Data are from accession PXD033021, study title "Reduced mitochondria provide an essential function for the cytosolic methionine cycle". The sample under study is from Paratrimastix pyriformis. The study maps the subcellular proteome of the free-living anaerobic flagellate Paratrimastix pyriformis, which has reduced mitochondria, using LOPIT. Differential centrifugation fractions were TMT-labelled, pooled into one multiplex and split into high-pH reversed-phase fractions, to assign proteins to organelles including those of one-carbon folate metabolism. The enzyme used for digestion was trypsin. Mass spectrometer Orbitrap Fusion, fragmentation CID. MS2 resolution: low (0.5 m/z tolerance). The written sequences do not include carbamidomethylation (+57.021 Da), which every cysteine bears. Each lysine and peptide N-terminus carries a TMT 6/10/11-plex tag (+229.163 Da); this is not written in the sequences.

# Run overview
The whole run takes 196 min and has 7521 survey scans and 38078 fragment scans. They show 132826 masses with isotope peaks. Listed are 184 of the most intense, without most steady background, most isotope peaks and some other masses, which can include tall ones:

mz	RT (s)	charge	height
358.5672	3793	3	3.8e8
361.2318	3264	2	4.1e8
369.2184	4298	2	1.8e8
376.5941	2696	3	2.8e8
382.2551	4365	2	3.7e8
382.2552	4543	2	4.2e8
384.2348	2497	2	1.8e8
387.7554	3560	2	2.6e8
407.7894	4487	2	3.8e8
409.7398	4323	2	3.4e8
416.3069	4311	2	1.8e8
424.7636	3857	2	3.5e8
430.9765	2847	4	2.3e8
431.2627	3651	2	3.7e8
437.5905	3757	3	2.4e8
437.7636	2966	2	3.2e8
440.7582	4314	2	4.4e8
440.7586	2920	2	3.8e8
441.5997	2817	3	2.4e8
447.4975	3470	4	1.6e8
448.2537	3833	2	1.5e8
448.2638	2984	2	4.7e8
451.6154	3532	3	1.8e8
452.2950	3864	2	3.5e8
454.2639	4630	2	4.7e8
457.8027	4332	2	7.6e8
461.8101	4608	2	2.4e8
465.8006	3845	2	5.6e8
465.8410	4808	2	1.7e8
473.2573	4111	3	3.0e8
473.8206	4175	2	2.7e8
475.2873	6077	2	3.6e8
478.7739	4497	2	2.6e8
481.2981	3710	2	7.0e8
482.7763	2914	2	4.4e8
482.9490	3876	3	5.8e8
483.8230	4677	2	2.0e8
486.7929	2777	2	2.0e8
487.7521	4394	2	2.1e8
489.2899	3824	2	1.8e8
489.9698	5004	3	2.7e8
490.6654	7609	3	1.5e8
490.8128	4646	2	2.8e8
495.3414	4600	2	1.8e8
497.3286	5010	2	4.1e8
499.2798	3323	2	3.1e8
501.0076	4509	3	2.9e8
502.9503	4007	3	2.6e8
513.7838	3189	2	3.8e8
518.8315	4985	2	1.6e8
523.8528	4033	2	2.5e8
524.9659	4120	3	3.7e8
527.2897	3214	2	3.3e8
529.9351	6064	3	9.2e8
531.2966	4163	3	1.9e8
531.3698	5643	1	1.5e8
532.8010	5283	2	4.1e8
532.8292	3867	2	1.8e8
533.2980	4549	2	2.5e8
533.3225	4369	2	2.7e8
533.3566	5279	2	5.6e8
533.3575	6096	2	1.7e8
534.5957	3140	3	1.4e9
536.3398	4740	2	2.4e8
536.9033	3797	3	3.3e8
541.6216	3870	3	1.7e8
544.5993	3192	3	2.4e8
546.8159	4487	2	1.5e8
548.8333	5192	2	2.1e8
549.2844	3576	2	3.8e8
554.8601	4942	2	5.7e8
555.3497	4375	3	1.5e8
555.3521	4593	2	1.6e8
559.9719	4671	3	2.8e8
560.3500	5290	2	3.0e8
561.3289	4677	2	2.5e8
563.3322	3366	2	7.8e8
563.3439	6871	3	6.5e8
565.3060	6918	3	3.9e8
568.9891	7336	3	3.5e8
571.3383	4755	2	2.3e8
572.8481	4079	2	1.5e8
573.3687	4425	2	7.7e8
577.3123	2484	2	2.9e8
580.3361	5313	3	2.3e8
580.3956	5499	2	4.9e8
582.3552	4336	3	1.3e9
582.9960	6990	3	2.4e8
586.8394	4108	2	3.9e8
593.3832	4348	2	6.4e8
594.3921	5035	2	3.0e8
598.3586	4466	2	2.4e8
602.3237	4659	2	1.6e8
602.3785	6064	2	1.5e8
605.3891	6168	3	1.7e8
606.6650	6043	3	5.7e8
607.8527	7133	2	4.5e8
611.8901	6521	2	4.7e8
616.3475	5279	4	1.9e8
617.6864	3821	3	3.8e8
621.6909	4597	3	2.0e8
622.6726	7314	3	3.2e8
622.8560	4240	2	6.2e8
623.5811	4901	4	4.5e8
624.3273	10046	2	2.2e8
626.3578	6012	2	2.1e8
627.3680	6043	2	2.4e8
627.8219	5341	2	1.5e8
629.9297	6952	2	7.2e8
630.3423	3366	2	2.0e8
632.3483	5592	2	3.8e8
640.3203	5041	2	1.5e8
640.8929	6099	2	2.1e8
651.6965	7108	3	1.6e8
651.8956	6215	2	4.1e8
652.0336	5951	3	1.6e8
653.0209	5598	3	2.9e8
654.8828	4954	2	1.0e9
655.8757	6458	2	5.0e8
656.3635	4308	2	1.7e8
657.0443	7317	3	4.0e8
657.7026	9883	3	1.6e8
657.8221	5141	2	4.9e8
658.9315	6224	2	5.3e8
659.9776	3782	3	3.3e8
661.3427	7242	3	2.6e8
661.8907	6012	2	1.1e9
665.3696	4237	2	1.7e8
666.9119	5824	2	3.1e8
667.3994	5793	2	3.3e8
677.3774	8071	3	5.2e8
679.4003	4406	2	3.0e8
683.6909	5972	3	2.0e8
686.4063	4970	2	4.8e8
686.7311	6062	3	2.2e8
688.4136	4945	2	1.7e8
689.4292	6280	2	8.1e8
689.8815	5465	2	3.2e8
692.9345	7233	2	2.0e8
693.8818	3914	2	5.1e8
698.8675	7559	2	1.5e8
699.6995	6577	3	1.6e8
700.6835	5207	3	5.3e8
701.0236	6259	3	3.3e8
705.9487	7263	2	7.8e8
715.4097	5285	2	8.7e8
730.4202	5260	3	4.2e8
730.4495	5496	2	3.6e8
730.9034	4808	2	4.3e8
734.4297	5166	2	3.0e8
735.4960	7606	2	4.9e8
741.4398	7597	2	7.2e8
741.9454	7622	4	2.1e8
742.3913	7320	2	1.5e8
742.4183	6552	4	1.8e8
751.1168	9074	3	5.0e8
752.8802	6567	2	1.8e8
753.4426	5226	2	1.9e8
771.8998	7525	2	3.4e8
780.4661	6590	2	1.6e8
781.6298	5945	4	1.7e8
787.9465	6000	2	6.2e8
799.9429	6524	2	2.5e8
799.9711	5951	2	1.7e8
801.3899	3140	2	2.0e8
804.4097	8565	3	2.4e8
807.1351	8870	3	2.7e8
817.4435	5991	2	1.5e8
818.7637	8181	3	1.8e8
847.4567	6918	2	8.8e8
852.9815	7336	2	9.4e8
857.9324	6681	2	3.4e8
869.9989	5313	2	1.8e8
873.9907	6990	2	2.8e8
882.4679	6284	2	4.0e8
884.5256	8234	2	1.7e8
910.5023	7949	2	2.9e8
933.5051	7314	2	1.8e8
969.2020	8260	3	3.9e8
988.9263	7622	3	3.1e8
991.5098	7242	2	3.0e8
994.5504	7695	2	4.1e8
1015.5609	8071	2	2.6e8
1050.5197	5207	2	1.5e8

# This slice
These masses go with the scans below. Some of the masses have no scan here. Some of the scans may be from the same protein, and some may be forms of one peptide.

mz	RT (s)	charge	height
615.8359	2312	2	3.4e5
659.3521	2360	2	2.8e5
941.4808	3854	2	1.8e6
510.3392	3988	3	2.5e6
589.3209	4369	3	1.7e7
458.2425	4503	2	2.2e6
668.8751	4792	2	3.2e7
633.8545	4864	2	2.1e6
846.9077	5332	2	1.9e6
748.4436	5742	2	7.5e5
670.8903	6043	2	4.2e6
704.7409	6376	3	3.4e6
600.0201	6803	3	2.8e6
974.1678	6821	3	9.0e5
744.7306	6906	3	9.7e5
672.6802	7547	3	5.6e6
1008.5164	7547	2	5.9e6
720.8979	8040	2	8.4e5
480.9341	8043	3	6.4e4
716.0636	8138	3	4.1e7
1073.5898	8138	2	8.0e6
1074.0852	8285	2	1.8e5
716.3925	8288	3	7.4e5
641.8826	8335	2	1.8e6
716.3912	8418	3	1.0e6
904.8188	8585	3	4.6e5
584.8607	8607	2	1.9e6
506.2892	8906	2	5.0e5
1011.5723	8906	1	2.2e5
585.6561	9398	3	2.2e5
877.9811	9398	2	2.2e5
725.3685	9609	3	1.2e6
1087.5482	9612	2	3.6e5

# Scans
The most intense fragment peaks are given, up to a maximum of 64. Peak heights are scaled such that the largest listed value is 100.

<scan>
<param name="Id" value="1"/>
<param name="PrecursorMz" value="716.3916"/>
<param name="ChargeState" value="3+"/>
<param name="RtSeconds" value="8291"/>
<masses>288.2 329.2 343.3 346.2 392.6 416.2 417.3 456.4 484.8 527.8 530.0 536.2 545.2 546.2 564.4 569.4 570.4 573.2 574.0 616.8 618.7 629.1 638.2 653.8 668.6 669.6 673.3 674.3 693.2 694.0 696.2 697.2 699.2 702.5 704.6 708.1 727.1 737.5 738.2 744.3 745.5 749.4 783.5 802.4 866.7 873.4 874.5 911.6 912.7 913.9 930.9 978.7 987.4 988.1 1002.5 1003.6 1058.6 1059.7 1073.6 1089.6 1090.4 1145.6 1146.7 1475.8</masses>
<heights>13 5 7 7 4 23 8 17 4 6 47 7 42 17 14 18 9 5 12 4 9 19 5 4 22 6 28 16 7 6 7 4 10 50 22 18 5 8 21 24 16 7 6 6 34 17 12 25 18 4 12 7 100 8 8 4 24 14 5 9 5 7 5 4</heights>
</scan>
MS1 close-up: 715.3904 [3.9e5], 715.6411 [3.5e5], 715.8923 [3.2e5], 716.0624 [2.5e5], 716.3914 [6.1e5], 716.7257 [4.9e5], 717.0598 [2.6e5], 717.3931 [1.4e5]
Call: ILIVDQFSQ(deam)EAQEQIR - 90%; ILIVDQFSQEAQ(deam)EQIR - 5%
Too few site-determining ions to place the modification firmly.
Fragment annotation (first sequence):
b15++	987.4
b10++	702.5
b7++	530.0
y4 or y9++	545.2
b13++	866.7
y5	673.3
b6	911.6
y6	744.3
b7	1058.6
y3	416.2
b4	668.6
b11++	738.2
b9-H2O++	629.1
b6 13C	912.7
b3	569.4
y7	873.4
b2	456.4
y5 13C	674.3
b7 13C	1059.7
b8-H2O++	564.4
y2	288.2
y7 13C	874.5
b14++	930.9
y10++	618.7
y9	1089.6
b3 13C	570.4
y3 13C	417.3
y8	1002.5
b1	343.3
b8	1145.6
y9-H2O++	536.2
b5	783.5
b4 13C	669.6
b8 13C	1146.7
y9 13C	1090.4
y8 13C	1003.6

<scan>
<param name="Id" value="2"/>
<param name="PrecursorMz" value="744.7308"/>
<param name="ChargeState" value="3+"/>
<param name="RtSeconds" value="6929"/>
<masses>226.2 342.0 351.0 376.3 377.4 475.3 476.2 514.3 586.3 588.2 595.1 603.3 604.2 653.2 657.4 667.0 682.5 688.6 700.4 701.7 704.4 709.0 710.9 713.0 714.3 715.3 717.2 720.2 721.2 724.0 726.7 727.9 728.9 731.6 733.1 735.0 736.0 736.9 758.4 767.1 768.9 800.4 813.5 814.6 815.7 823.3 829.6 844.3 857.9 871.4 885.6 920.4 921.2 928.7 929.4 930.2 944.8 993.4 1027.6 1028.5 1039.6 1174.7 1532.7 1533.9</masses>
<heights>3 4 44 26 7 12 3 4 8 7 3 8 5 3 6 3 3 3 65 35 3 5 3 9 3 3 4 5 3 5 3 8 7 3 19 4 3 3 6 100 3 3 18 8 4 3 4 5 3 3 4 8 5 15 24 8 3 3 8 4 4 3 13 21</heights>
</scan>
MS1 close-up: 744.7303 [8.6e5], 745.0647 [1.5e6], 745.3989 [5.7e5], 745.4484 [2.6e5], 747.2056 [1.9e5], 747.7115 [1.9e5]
Call: GIWAGVDVM(ox)DNEPQVK - 99%
Fragment annotation:
b12++	767.1
y4	700.4
y4++	351.0
y1	376.3
b15++	929.4
b6	813.5
b12	1532.7
y2	475.3
b8	1027.6
b3	586.3
b6 13C	814.6
y1 13C	377.4
b4	657.4
b8 13C	1028.5
b8++	514.3
y5	829.6
b5	714.3
b9	1174.7
y2 13C	476.2
y4-H2O	682.5

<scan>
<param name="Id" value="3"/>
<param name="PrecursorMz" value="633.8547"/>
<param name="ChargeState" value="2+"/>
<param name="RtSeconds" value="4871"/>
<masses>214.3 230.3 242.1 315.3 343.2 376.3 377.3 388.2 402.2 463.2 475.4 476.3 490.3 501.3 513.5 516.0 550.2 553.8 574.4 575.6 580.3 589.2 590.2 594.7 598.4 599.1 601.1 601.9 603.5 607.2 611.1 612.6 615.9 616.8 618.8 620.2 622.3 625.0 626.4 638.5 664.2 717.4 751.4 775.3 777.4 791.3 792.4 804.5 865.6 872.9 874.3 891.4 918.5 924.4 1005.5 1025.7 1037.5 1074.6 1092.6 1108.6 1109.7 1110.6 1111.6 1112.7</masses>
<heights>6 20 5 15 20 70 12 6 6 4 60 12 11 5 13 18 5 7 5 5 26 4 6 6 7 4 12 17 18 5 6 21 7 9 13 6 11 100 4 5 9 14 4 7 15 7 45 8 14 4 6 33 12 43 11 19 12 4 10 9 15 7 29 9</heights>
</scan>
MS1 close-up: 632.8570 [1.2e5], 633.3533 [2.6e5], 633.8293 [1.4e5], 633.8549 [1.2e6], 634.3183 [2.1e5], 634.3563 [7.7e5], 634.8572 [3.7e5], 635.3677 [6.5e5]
Call: LFLNSNSSR - 99%
Fragment annotation:
precursor-H2O++	625.0
y8	924.4
b1	343.2
y7	777.4
a1	315.3
b4	717.4
b6	918.5
b7	1005.5
b2	490.3
b8	1092.6
y6	664.2
b5	804.5
y5	550.2
y4	463.2
b8-H2O	1074.6

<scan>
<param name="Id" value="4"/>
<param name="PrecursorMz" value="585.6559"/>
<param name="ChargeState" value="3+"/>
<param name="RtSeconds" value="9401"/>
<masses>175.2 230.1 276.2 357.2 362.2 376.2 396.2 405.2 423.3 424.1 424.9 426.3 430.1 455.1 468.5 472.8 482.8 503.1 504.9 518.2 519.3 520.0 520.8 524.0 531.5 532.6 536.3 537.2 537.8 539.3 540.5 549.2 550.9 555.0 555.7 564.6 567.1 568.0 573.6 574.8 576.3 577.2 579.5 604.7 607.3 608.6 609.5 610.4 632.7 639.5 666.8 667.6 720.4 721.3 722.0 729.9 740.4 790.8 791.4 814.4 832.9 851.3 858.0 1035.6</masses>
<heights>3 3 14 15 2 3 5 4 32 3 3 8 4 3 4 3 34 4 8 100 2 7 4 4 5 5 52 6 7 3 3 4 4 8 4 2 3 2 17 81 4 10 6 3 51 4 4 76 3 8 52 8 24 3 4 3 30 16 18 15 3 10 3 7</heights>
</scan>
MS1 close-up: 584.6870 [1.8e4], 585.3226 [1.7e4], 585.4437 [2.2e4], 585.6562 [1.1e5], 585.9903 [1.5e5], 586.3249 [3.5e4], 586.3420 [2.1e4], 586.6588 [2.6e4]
Call: EAYEELALAIFTR - 99%
Fragment annotation:
b7++	518.2
b8++	574.8
b9++	610.4
b10++	666.8
y4	536.3
y5	607.3
b6++	482.8
y3	423.3
b11++	740.4
y6	720.4
y7	791.4
b12++	790.8
y2	276.2
b5	851.3
b7	1035.6
y4 13C	537.2
y7++	396.2
b2	430.1
y3-H2O	405.2
y3 13C	424.1
y6 13C	721.3
y1	175.2

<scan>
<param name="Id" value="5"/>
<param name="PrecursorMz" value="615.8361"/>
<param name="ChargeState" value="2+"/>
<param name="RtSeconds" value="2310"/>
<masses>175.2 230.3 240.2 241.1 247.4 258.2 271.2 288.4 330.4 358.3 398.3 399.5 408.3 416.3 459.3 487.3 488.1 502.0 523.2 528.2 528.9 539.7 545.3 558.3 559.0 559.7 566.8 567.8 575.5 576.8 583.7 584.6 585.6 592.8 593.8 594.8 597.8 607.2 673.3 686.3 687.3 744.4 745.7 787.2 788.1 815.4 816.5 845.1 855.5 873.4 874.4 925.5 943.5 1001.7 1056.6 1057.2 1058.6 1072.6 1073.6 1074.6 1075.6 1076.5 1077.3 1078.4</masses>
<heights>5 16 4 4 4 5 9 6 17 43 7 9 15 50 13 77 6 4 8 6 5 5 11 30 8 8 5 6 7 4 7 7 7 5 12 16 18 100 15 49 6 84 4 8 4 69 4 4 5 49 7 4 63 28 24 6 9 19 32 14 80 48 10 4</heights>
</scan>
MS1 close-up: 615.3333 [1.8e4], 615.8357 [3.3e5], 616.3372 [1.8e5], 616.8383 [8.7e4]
Against scan 1, the neutral mass is about 916.50 Da lighter. Shared peaks include that scan's y3, y5, y6 and y7.
Call: QEAQEQIR - 99%
Fragment annotation:
precursor-H2O++	607.2
y6	744.4
b2	487.3
b5	815.4
b6	943.5
y3	416.3
b4	686.3
y7	873.4
b1	358.3
b3	558.3
b7	1056.6
a1	330.4
y5	673.3
a2	459.3
y4	545.3
y2-NH3	271.2
y7 13C	874.4
y3-H2O	398.3
b4 13C	687.3
y1	175.2
y7-H2O	855.5
b5 13C	816.5
b6-H2O	925.5

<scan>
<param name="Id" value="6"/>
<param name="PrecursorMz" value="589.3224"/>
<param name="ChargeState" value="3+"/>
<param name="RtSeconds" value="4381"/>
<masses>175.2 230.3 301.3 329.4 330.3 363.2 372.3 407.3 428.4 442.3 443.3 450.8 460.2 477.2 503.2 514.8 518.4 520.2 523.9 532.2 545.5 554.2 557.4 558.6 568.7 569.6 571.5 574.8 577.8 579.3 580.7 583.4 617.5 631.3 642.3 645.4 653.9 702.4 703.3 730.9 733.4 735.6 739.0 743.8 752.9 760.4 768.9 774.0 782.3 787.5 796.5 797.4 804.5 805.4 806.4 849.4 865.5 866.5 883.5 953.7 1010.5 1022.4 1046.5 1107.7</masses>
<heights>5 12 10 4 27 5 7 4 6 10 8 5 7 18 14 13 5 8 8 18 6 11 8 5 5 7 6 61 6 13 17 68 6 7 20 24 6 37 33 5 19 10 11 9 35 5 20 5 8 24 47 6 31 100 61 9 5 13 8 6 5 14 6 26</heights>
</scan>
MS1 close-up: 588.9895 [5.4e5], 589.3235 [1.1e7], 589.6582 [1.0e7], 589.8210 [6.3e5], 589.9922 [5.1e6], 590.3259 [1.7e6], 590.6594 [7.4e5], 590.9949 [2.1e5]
Call: AAMRPGSYLINTSR - 99%
Fragment annotation:
precursor-H2O+++	583.4
b13++	796.5
b11++	702.4
b12++	752.9
b4++	330.3
y10	1107.7
b10++	645.4
b13-H2O++	787.5
b4-NH3	642.3
y13++	733.4
b8++	532.2
y4	477.2
b3	503.2
y7	866.5
y10++	554.2
b1	301.3
y7-NH3	849.4
b12-H2O++	743.8
b7-NH3	883.5
b2	372.3
y4-NH3	460.2
b8-NH3	1046.5
y9	1010.5
y1	175.2
y3	363.2
b7++	450.8
b6++	407.3

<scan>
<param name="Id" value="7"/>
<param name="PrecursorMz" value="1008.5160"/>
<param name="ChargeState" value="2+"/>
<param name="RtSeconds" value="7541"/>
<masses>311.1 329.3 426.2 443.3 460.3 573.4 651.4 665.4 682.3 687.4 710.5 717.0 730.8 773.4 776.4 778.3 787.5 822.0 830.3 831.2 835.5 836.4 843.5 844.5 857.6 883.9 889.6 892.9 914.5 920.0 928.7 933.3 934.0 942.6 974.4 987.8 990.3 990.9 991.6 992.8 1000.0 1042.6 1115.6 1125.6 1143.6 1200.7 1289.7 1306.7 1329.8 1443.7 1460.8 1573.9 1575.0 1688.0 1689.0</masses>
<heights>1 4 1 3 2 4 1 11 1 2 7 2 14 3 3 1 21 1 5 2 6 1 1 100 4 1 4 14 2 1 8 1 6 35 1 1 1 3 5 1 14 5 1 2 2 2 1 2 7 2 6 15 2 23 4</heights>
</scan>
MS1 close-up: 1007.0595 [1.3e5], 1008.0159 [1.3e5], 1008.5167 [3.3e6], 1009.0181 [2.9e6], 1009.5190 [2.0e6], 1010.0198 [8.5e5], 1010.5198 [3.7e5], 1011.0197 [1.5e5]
Call: MVLHFGQTGEMLNPVN - 99%
Fragment annotation:
b13++	844.5
b15++	942.6
b13	1688.0
b12++	787.5
b12	1573.9
b14++	892.9
b11++	730.8
b10++	665.4
b4	710.5
b10	1329.8
b13-H2O++	835.5
b11	1460.8
b7	1042.6
b13 13C	1689.0
b5	857.6
b3	573.4
y3	329.3
y4	443.3
b8	1143.6
b2	460.3
y6	687.4
b12 13C	1575.0
b9	1200.7

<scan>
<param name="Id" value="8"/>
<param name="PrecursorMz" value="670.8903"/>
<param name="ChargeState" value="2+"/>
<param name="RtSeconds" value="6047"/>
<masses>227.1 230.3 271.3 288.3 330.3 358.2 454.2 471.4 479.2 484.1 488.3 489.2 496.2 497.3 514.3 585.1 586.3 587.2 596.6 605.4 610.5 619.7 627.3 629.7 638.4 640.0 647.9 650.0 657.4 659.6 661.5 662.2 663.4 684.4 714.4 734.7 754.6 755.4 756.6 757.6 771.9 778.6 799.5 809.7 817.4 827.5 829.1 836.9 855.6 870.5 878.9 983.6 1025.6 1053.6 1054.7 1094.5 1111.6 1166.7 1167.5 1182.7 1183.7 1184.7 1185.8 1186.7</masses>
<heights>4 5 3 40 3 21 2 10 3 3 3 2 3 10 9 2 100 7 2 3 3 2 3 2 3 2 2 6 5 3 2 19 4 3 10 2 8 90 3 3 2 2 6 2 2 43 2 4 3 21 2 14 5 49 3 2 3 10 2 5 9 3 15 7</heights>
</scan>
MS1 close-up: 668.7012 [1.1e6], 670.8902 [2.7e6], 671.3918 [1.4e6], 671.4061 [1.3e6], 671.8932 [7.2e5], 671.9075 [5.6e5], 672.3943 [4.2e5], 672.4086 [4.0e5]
Call: QLDAGLPELR - 99%
Fragment annotation:
b3	586.3
y7	755.4
b8	1053.6
b6	827.5
y2	288.3
b1	358.2
y8	870.5
precursor-H2O++	662.2
y9	983.6
b2	471.4
b5	714.4
y4-NH3	497.3
b9	1166.7
y4	514.3
b3 13C	587.2
a6	799.5
b4	657.4
a8	1025.6
a1	330.3
y6	684.4
y7 13C	756.6
y5	627.3
y2-NH3	271.3
y4-H2O	496.2
b8 13C	1054.7
b9 13C	1167.5

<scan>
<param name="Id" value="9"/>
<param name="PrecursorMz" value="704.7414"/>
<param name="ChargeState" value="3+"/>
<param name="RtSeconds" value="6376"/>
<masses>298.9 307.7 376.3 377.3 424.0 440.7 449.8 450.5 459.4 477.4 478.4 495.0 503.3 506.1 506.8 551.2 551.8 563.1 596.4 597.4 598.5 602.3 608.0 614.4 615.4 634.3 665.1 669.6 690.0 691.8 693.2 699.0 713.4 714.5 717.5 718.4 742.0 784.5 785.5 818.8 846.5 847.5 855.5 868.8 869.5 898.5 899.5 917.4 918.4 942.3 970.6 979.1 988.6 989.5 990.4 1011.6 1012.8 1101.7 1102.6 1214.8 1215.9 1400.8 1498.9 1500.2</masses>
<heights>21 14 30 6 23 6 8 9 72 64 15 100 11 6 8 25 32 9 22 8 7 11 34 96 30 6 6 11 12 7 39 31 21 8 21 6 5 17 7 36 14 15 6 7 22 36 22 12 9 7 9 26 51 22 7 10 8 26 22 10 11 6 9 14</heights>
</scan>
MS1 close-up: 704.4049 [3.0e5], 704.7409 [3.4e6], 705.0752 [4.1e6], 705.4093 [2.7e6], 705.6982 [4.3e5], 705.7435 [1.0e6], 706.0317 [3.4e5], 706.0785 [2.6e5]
Call: SSVVDEAALINAVHTK - 99%
Fragment annotation:
b8++	495.0
y3	614.4
b7++ or y2-H2O	459.4
y2	477.4
b8	988.6
b14++	818.8
y6	898.5
b10++	608.0
y1	376.3
y3 13C	615.4
b9	1101.7
b9++	551.2
b6++	424.0
y3-H2O	596.4
b8 13C	989.5
b9 13C	1102.6
y4	713.4
b5	717.5
y5	784.5
y2 13C	478.4
b6	846.5
y3++	307.7
b7	917.4
b3	503.3
b4	602.3
b10	1214.8
y7	1011.6
b8-H2O	970.6
y8++	563.1
b13	1498.9
b7 13C	918.4
y4 13C	714.5
y7++	506.8
y6++	449.8
y5 13C	785.5
b15++	868.8
b11++	665.1
y1 13C	377.3
b5 13C	718.4

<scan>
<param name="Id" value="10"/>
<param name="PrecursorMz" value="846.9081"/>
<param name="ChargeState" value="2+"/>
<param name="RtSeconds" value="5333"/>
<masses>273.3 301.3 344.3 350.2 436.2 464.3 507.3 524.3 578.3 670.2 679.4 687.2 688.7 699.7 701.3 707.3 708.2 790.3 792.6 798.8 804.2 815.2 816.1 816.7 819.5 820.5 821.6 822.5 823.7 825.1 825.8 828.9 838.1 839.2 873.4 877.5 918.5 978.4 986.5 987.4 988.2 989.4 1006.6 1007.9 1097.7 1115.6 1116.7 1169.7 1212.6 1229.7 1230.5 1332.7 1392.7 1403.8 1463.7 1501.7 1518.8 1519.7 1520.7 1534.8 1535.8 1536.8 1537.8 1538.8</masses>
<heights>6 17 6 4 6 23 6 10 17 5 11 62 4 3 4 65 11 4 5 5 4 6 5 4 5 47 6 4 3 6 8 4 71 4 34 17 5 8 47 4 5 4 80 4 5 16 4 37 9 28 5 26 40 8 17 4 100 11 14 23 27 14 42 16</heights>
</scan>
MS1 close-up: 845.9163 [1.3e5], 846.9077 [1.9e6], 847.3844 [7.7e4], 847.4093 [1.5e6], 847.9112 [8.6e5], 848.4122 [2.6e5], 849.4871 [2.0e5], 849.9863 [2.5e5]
Call: AYNEIGEYYADR - 99%
Fragment annotation:
b11	1518.8
b7	1006.6
precursor-H2O++	838.1
b4	707.3
y5	687.2
y8	986.5
b5	820.5
y11	1392.7
b8	1169.7
y7	873.4
y10	1229.7
b9	1332.7
b2	464.3
b6	877.5
b3	578.3
b1	301.3
y9	1115.6
a4	679.4
b11 13C	1519.7
b4 13C	708.2
y4	524.3
y10-NH3	1212.6
b10	1403.8
a2	436.2
b5 13C	821.6
y3-NH3	344.3
y4-NH3	507.3
y10 13C	1230.5
a5	792.6
y9-H2O	1097.7
b11-NH3	1501.7
y8 13C	987.4
y9 13C	1116.7

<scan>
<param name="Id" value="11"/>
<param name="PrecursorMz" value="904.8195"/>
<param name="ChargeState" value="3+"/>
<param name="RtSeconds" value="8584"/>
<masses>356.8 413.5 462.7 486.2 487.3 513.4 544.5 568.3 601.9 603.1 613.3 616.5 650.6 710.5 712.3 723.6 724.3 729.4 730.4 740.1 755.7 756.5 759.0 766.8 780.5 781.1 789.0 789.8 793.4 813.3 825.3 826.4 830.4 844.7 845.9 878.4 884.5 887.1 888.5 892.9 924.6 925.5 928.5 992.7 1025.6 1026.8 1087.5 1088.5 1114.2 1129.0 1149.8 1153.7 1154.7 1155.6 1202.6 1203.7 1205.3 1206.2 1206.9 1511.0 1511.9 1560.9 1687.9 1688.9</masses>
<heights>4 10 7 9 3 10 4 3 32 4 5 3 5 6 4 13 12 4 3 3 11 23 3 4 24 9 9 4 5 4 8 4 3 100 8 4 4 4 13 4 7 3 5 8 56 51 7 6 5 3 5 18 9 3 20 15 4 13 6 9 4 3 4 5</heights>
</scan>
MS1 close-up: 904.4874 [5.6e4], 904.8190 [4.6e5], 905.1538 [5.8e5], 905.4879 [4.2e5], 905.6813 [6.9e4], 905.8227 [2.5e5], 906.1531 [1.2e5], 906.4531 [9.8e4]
Call: DMHVIVYDPFLQPAQIEAIGAR - 99%
Fragment annotation:
b12++	844.7
y10	1025.6
b8++	601.9
b11++	780.5
b8	1202.6
y11	1153.7
b8 13C	1203.7
b10++	724.3
y14++	755.7
b5++	413.5
y10++	513.4
y11 13C	1154.7
y14	1511.0
b5	825.3
b7	1087.5
b6	924.6
b7 13C	1088.5
b3	613.3
y7	729.4
b7++	544.5
y14 13C	1511.9
b5 13C	826.4
b12	1687.9
b6 13C	925.5
y6	616.5

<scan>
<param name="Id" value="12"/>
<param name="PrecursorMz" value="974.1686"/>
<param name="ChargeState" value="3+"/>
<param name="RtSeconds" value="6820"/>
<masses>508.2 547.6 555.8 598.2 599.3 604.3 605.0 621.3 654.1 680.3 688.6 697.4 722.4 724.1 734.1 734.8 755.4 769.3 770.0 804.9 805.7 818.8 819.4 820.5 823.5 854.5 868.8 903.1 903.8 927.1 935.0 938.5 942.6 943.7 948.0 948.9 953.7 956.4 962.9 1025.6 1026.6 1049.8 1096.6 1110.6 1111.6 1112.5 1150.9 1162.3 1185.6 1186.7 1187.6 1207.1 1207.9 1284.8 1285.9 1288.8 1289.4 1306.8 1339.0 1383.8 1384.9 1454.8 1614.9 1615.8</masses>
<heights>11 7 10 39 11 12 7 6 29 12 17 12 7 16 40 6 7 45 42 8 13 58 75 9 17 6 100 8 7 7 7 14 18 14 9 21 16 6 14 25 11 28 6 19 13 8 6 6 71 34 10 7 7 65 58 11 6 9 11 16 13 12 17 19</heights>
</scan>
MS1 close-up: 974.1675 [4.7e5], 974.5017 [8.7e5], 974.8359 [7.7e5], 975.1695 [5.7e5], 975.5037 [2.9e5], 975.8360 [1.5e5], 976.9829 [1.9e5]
Call: RPDVPTTNPVCAVVCSDTTLYVAR - 99%
Fragment annotation:
b14++	868.8
b13++	819.4
y10	1185.6
y11	1284.8
y11 13C	1285.9
b12++	769.3
b11++	734.1
b3	598.2
y10 13C	1186.7
b10++	654.1
b17++	1049.8
y9	1025.6
b15++	948.9
b8	1110.6
y14 13C	1615.8
y14	1614.9
y7	823.5
y12	1383.8
y8	938.5
y17++	962.9
y12 13C	1384.9
b8 13C	1111.6
b4	697.4
y13	1454.8
b9++ or y5-NH3	604.3
b21++ or b10-H2O	1288.8
y9 13C	1026.6
y4	508.2
b3 13C	599.3
b8++	555.8
b10	1306.8
b20++	1207.1
b9	1207.9
y6	722.4
y5	621.3
y21++	1162.3
b19++	1150.9

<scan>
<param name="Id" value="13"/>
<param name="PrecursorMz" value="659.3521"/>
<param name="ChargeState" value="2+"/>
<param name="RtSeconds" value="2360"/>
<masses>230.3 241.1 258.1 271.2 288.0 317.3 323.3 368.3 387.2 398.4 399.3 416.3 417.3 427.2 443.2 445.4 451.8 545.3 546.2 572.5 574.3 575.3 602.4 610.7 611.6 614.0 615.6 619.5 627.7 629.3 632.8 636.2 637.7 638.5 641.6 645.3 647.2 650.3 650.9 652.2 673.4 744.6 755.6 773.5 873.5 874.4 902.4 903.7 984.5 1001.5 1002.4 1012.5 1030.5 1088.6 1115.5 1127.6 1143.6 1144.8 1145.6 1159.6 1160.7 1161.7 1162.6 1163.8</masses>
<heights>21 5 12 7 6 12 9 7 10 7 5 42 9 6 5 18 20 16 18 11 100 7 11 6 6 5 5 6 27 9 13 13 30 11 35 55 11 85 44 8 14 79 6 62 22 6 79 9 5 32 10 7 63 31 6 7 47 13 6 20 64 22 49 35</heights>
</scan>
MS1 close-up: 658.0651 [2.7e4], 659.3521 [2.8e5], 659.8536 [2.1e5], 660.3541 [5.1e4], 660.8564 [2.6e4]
Relative to scan 5, this peptide measures about 87.03 Da heavier. Recurring here: that scan's y3, y4, y5, y6 and y7. Moved by the same mass: scan 5's b1 to 445.4 (b2 here), b2 to 574.3 (b3 here), b3 to 645.3 (b4 here), b4 to 773.5 (b5 here), b5 to 902.4 (b6 here).
Call: SQEAQEQIR - 99%
Fragment annotation:
b3	574.3
precursor-H2O++	650.3
y6	744.6
b6	902.4
b7	1030.5
b5	773.5
b4	645.3
b8	1143.6
y3	416.3
y8	1001.5
y7	873.5
b2	445.4
a3	546.2
y4	545.3
y5	673.4
b8 13C	1144.8
b1	317.3
y8 13C	1002.4
b3 13C	575.3
y3-H2O	398.4
b7-H2O	1012.5
y2-NH3	271.2
b5-H2O	755.6
b2-H2O	427.2
y8-NH3	984.5

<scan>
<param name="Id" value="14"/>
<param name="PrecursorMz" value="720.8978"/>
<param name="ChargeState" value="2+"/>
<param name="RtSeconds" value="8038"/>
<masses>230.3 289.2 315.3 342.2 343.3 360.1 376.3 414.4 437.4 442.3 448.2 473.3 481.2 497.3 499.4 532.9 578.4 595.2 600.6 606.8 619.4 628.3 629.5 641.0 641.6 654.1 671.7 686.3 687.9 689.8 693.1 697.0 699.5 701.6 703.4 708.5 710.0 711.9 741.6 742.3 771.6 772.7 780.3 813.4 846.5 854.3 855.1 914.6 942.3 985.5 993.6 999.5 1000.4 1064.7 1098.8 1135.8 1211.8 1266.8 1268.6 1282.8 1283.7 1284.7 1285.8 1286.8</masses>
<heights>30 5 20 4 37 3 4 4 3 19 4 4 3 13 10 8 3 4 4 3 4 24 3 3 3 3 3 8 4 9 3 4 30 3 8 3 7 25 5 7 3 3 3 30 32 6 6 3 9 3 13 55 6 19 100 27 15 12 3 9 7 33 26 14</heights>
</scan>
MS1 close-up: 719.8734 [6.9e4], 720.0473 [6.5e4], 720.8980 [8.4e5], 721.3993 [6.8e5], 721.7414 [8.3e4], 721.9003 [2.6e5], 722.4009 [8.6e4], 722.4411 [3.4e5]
Call: IVGEAFFAAMR - 99%
Fragment annotation:
y10	1098.8
y9	999.5
b1	343.3
b6	846.5
b5	699.5
y7	813.4
b9	1135.8
precursor-H2O++	711.9
b4	628.3
a1	315.3
b2	442.3
b8	1064.7
b7	993.6
b10	1266.8
b3	499.4
y8	942.3
y9 13C	1000.4
y2-NH3	289.2
a2	414.4
y4	448.2
y5-NH3	578.4
b4 13C	629.5

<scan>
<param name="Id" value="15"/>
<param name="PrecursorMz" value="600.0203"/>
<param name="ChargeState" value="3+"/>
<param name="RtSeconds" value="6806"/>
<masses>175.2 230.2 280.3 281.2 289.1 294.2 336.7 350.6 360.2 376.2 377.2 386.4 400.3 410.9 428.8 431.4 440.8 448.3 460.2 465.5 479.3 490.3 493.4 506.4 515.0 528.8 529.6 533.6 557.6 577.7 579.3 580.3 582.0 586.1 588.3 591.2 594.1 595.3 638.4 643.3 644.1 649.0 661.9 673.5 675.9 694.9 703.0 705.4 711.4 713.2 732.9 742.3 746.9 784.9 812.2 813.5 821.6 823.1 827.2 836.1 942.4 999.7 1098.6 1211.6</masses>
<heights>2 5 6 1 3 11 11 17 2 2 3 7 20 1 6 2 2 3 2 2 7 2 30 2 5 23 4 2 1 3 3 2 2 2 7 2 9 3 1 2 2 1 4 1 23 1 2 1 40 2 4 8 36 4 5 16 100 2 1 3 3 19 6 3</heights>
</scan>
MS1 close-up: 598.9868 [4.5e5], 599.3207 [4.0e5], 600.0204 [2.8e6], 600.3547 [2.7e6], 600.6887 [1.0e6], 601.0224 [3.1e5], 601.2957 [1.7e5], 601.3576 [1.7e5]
Relative to scan 14, the neutral mass is about 357.26 Da heavier. Recurring here: that scan's y4, y7, y8, y9 and y10.
Call: KIVGEAFFAAMR - 99%
Fragment annotation:
b9++	711.4
b10++	746.9
b5++	493.4
b8++	675.9
b6++	528.8
b3++	400.3
y9	999.7
b2++	350.6
y7	813.5
b1++	294.2
y6	742.3
b4++	428.8
y10	1098.6
y4	448.3
y11	1211.6
y3	377.2
y8	942.4
y4-NH3	431.4
y1	175.2

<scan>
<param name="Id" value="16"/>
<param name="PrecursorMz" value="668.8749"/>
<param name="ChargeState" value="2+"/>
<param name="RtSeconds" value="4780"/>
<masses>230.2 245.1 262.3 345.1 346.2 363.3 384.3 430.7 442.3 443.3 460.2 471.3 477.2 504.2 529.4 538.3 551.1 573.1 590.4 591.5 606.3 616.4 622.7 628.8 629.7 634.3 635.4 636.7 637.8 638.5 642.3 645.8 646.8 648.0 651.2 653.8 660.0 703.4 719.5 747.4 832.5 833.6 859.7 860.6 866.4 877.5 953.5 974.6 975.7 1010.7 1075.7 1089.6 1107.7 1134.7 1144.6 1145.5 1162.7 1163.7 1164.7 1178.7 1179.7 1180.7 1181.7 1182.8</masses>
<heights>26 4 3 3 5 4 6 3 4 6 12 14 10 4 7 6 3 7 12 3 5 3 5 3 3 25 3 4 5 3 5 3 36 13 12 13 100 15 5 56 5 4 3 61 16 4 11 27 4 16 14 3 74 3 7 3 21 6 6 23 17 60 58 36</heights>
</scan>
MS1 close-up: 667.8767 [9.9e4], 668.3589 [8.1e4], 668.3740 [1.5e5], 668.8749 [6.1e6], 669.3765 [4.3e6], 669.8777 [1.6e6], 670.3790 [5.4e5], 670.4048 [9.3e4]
Against scan 6, the neutral mass is about 429.21 Da lighter. Shared peaks include scan 6's y3, y4, y7 and y9.
Call: PGSYLINTSR - 99%
Fragment annotation:
precursor-H2O++	660.0
b6	860.6
b5	747.4
b7	974.6
b4	634.3
b9	1162.7
y9	1010.7
y7	866.4
y6	703.4
b3	471.3
b8	1075.7
y4-NH3	460.2
y5	590.4
y8	953.5
y4	477.2
b9-H2O	1144.6
b9 13C	1163.7
b2	384.3
a3	443.3
a5	719.5
a4	606.3
y3-NH3	346.2
b7 13C	975.7
y3	363.3
y2-NH3	245.1
y2	262.3
y5 13C	591.5
b4-H2O	616.4
a9	1134.7
b4 13C	635.4

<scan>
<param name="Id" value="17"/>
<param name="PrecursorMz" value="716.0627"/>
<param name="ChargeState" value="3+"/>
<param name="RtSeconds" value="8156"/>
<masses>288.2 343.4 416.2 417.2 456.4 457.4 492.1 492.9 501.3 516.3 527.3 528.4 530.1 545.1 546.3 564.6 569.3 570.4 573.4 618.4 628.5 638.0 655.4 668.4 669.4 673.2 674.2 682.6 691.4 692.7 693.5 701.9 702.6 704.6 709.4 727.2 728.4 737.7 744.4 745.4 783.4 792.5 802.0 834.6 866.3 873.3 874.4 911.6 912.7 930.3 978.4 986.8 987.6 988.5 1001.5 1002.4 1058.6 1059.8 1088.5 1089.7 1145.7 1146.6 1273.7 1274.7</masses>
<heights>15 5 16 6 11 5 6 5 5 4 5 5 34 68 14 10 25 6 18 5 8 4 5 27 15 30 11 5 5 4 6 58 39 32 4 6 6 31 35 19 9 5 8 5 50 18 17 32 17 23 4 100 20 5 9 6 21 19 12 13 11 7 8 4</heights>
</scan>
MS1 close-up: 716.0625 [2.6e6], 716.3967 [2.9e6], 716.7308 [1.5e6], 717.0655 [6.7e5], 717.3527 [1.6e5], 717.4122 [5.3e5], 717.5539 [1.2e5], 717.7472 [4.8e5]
Compared with scan 1, the neutral mass is about 0.99 Da lighter. Shared peaks include scan 1's b11++, b13++, y2, y3, y5, y6, y7 and y10++.
Call: ILIVDQFSQEAQEQIR - 99%
Fragment annotation:
b15++	986.8
y4	545.1
b10++	701.9
b13++	866.3
y6	744.4
b6	911.6
b11++	737.7
y5	673.2
b4	668.4
b3	569.3
b14++	930.3
b7	1058.6
y6 13C	745.4
b8++	573.4
y7	873.3
b6 13C	912.7
y3	416.2
b4 13C	669.4
y2	288.2
y4 13C	546.3
y9	1088.5
b2 or b6++	456.4
y5 13C	674.2
b8	1145.7
b8-H2O++	564.6
y8	1001.5
b5	783.4
b9-H2O++	628.5
b9	1273.7
b8 13C	1146.6
y6-NH3	727.2
y3 13C	417.2
b3 13C	570.4
y8 13C	1002.4
b12-H2O++	792.5
y8++	501.3
y4-H2O	527.3
y10++	618.4
y5-H2O	655.4
y11++	682.6
b9 13C	1274.7

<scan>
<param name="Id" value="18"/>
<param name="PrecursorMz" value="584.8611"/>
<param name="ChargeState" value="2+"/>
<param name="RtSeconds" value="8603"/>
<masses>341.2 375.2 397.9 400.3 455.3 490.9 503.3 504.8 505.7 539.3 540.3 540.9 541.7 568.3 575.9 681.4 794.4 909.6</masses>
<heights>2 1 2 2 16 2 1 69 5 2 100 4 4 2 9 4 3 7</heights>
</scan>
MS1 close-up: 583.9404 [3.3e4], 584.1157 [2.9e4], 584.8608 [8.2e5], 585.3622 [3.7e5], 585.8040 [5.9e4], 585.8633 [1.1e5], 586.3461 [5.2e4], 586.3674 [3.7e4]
Call: AVPAILDVAA - 90%
Fragment annotation:
a4	540.3
precursor-H2O++	575.9
b7	909.6
b5	681.4
b6	794.4
b4	568.3
b2	400.3
y4	375.2

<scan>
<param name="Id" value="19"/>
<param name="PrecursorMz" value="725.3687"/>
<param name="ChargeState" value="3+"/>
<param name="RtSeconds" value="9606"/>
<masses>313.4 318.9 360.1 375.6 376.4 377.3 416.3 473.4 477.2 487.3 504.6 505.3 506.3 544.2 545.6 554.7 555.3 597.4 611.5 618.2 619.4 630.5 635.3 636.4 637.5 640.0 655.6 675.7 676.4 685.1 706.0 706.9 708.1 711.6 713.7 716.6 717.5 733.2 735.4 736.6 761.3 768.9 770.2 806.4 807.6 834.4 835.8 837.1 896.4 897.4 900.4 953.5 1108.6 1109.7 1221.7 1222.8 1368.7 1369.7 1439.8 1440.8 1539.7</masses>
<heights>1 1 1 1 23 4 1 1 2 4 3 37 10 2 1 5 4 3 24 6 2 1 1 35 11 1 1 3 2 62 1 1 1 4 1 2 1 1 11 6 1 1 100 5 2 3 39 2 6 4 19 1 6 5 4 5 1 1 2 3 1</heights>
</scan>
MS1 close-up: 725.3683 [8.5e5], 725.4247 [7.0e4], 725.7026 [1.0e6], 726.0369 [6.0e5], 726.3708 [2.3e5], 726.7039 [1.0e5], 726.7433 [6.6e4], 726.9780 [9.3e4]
Call: WSDDYPDIFAVMEK - 99%
Fragment annotation:
b11++	770.2
b9++	685.1
b12++	835.8
y2	505.3
y3	636.4
b8++	611.5
y1	376.4
b13++	900.4
y3 13C	637.5
y4	735.4
y2 13C	506.3
b5	896.4
b7	1108.6
b3	618.2
b7++	554.7
y5	806.4
b7 13C	1109.7
b8	1221.7
y1 13C	377.3
b10-H2O++	711.6
y2-H2O	487.3
b5 13C	897.4
b9-H2O++	675.7
b10	1439.8

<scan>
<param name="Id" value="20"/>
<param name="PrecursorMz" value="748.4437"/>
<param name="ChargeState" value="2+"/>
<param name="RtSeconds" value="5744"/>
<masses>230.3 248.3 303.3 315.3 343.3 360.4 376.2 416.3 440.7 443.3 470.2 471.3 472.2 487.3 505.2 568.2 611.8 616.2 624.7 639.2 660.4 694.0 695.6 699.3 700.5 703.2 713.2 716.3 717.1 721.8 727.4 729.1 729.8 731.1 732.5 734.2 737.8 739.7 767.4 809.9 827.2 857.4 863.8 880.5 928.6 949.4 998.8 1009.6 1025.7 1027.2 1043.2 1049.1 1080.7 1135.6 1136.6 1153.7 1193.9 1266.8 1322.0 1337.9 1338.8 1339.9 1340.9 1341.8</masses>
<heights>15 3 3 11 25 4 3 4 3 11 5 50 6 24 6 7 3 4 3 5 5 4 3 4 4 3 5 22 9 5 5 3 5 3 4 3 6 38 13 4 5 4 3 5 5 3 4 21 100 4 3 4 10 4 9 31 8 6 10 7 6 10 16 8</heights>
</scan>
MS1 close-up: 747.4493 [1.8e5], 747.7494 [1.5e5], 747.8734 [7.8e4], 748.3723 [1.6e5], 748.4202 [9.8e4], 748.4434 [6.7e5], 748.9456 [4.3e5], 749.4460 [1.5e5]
Relative to scan 11, the neutral mass is about 1216.56 Da lighter. Recurring here: that scan's y10 and y11. Moved by the same mass: that scan's b12 to 471.3 (b2 here).
Call: LQPAQIEAIGAR - 99%
Fragment annotation:
y10	1025.7
b2	471.3
precursor-H2O++	739.7
y11	1153.7
b1	343.3
y5	487.3
b7	1009.6
b5	767.4
a2	443.3
a1	315.3
b8	1080.7
b11	1322.0
y11-NH3	1136.6
b9	1193.9
b2 13C	472.2
y9	928.6
b6	880.5
y4	416.3
y11-H2O	1135.6
y8	857.4
y3	303.3

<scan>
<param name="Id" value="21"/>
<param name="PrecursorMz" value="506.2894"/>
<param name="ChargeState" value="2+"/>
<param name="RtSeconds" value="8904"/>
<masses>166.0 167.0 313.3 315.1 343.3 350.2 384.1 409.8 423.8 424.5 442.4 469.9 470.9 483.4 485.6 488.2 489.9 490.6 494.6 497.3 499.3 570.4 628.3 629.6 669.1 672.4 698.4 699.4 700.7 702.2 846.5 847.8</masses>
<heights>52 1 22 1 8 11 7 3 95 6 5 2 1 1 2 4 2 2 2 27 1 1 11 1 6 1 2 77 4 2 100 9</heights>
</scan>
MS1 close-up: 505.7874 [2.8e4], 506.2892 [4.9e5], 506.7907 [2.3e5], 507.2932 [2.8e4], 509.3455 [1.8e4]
Compared with scan 14, the neutral mass is about 429.22 Da lighter. Shared peaks include that scan's b1, b2, b4, b5 and b6. Moved by the same mass: scan 14's y7 to 384.1 (y3 here), y10 to 669.1 (y6 here).
Call: IVGEAFF - 99%
Fragment annotation:
b6	846.5
b5	699.4
y1	166.0
precursor-H2O++	497.3
y2	313.3
b4	628.3
b1	343.3
y3	384.1
y6	669.1
b2	442.4

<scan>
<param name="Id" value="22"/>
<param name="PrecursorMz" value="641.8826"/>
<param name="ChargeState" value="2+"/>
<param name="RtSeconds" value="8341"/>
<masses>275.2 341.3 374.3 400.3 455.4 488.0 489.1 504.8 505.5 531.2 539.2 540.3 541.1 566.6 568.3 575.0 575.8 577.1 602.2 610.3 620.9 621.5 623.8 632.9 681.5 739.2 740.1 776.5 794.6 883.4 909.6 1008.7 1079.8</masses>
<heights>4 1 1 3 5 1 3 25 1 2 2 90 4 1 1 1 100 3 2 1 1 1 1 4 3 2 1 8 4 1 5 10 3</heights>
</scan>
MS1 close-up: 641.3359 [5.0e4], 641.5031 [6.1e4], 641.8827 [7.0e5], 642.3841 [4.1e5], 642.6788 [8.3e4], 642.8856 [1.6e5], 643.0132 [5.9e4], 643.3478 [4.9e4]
Relative to scan 18, the neutral mass is about 114.04 Da heavier. Recurring here: scan 18's b2, b5, b6 and b7. Shifted by that mass: scan 18's y4 to 489.1 (y5 here).
Call: AVPAILDVAAN - 90%
Fragment annotation:
a4	540.3
b8	1008.7
b6-H2O	776.5
b7	909.6
y3	275.2
b6	794.6
precursor-H2O++	632.9
b9	1079.8
b5	681.5
y5	489.1
b2	400.3
y4	374.3

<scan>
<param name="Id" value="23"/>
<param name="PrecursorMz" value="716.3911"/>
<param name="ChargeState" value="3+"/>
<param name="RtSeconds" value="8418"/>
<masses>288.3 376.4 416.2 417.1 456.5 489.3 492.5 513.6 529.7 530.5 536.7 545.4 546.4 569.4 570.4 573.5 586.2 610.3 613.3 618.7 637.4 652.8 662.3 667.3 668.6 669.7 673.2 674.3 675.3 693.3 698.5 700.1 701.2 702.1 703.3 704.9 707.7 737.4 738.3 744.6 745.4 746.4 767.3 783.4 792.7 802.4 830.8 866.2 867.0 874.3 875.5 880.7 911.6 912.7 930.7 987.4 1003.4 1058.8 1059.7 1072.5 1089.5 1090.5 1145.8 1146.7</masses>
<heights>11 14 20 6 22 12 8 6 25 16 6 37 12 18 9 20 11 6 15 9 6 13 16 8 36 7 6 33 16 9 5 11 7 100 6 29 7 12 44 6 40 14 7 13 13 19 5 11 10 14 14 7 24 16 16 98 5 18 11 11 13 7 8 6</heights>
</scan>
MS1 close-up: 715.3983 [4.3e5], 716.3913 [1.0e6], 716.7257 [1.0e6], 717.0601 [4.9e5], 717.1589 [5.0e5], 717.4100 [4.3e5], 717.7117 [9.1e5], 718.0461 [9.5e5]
Same precursor as scan 1, but 2 min later. A modification may sit on another residue here, which would move the fragments between the two sites. Shared peaks include that scan's b8, b10++, b14++, b15++, y2, y3, y9 and y10++.
Call: ILIVDQFSQEAQ(deam)EQIR - 80%; ILIVDQFSQEAQEQ(deam)IR - 15%
Too few site-determining ions to place the modification firmly.
Fragment annotation (first sequence):
b10++	702.1
b15++	987.4
y6	745.4
y4 or y9++	545.4
b4	668.6
y5	674.3
b6	911.6
b2 or b6++	456.5
b8++	573.5
y3	416.2
b12++	802.4
b7	1058.8
b3	569.4
y5 13C	675.3
b14++	930.7
b6 13C	912.7
y6 13C	746.4
y7	874.3
b5	783.4
y9	1089.5
b11++	737.4
y2	288.3
b7 13C	1059.7
y10++	618.7
b8	1145.8
y9 13C	1090.5
b4 13C	669.7
b8 13C	1146.7
y3 13C	417.1
b9++	637.4

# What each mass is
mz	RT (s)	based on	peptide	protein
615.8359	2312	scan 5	QEAQEQIR	Phosphoglycerate dehydrogenase (A0ABQ8UHT1)
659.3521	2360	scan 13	SQEAQEQIR	Phosphoglycerate dehydrogenase (A0ABQ8UHT1)
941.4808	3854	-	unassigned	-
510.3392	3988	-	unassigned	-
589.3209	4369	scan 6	AAMRPGSYLINTSR	Phosphoglycerate dehydrogenase (A0ABQ8UHT1)
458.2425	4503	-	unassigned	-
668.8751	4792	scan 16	PGSYLINTSR	Phosphoglycerate dehydrogenase (A0ABQ8UHT1)
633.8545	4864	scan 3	LFLNSNSSR	WD40 repeat protein (A0ABQ8UMS2)
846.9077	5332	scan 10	AYNEIGEYYADR	WD40 repeat protein (A0ABQ8UMS2)
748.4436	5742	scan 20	LQPAQIEAIGAR	Phosphoglycerate dehydrogenase (A0ABQ8UHT1)
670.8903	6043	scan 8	QLDAGLPELR	Phosphoglycerate dehydrogenase (A0ABQ8UHT1)
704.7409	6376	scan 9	SSVVDEAALINAVHTK	Phosphoglycerate dehydrogenase (A0ABQ8UHT1)
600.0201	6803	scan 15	KIVGEAFFAAMR	Phosphoglycerate dehydrogenase (A0ABQ8UHT1)
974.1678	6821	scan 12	RPDVPTTNPVCAVVCSDTTLYVAR	WD40 repeat protein (A0ABQ8UMS2)
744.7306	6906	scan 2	GIWAGVDVM(ox)DNEPQVK	Phosphoglycerate dehydrogenase (A0ABQ8UHT1)
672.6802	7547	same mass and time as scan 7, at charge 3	MVLHFGQTGEMLNPVN	Phosphoglycerate dehydrogenase (A0ABQ8UHT1)
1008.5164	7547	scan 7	MVLHFGQTGEMLNPVN	Phosphoglycerate dehydrogenase (A0ABQ8UHT1)
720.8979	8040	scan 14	IVGEAFFAAMR	Phosphoglycerate dehydrogenase (A0ABQ8UHT1)
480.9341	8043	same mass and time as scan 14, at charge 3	IVGEAFFAAMR	Phosphoglycerate dehydrogenase (A0ABQ8UHT1)
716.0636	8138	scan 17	ILIVDQFSQEAQEQIR	Phosphoglycerate dehydrogenase (A0ABQ8UHT1)
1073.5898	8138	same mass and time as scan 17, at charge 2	ILIVDQFSQEAQEQIR	Phosphoglycerate dehydrogenase (A0ABQ8UHT1)
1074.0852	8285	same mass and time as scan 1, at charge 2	ILIVDQFSQ(deam)EAQEQIR (site uncertain)	Phosphoglycerate dehydrogenase (A0ABQ8UHT1)
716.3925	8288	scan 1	ILIVDQFSQ(deam)EAQEQIR (site uncertain)	Phosphoglycerate dehydrogenase (A0ABQ8UHT1)
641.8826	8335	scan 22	AVPAILDVAAN	Phosphoglycerate dehydrogenase (A0ABQ8UHT1)
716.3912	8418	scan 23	ILIVDQFSQEAQ(deam)EQIR (site uncertain)	Phosphoglycerate dehydrogenase (A0ABQ8UHT1)
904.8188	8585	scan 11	DMHVIVYDPFLQPAQIEAIGAR	Phosphoglycerate dehydrogenase (A0ABQ8UHT1)
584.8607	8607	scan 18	AVPAILDVAA	Phosphoglycerate dehydrogenase (A0ABQ8UHT1)
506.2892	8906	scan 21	IVGEAFF	Phosphoglycerate dehydrogenase (A0ABQ8UHT1)
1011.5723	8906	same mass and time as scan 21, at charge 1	IVGEAFF	Phosphoglycerate dehydrogenase (A0ABQ8UHT1)
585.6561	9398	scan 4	EAYEELALAIFTR	WD40 repeat protein (A0ABQ8UMS2)
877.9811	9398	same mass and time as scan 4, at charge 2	EAYEELALAIFTR	WD40 repeat protein (A0ABQ8UMS2)
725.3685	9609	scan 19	WSDDYPDIFAVMEK	WD40 repeat protein (A0ABQ8UMS2)
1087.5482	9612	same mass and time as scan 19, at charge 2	WSDDYPDIFAVMEK	WD40 repeat protein (A0ABQ8UMS2)

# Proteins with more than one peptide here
- Scans 1, 2, 5, 6, 7, 8, 9, 11, 13, 14, 15, 16, 17, 18, 20, 21, 22 and 23: 16 peptides of Phosphoglycerate dehydrogenase (PAPYR_6384, A0ABQ8UHT1). These scans cover residues 27-42, 82-91, 189-221, 237-290 and 328-343 of its 343 residues.
- Scans 3, 4, 10, 12 and 19: 5 peptides of WD40 repeat protein (PAPYR_4165, A0ABQ8UMS2). These scans cover residues 42-65, 86-94, 150-163, 349-360 and 733-745 of its 827 residues.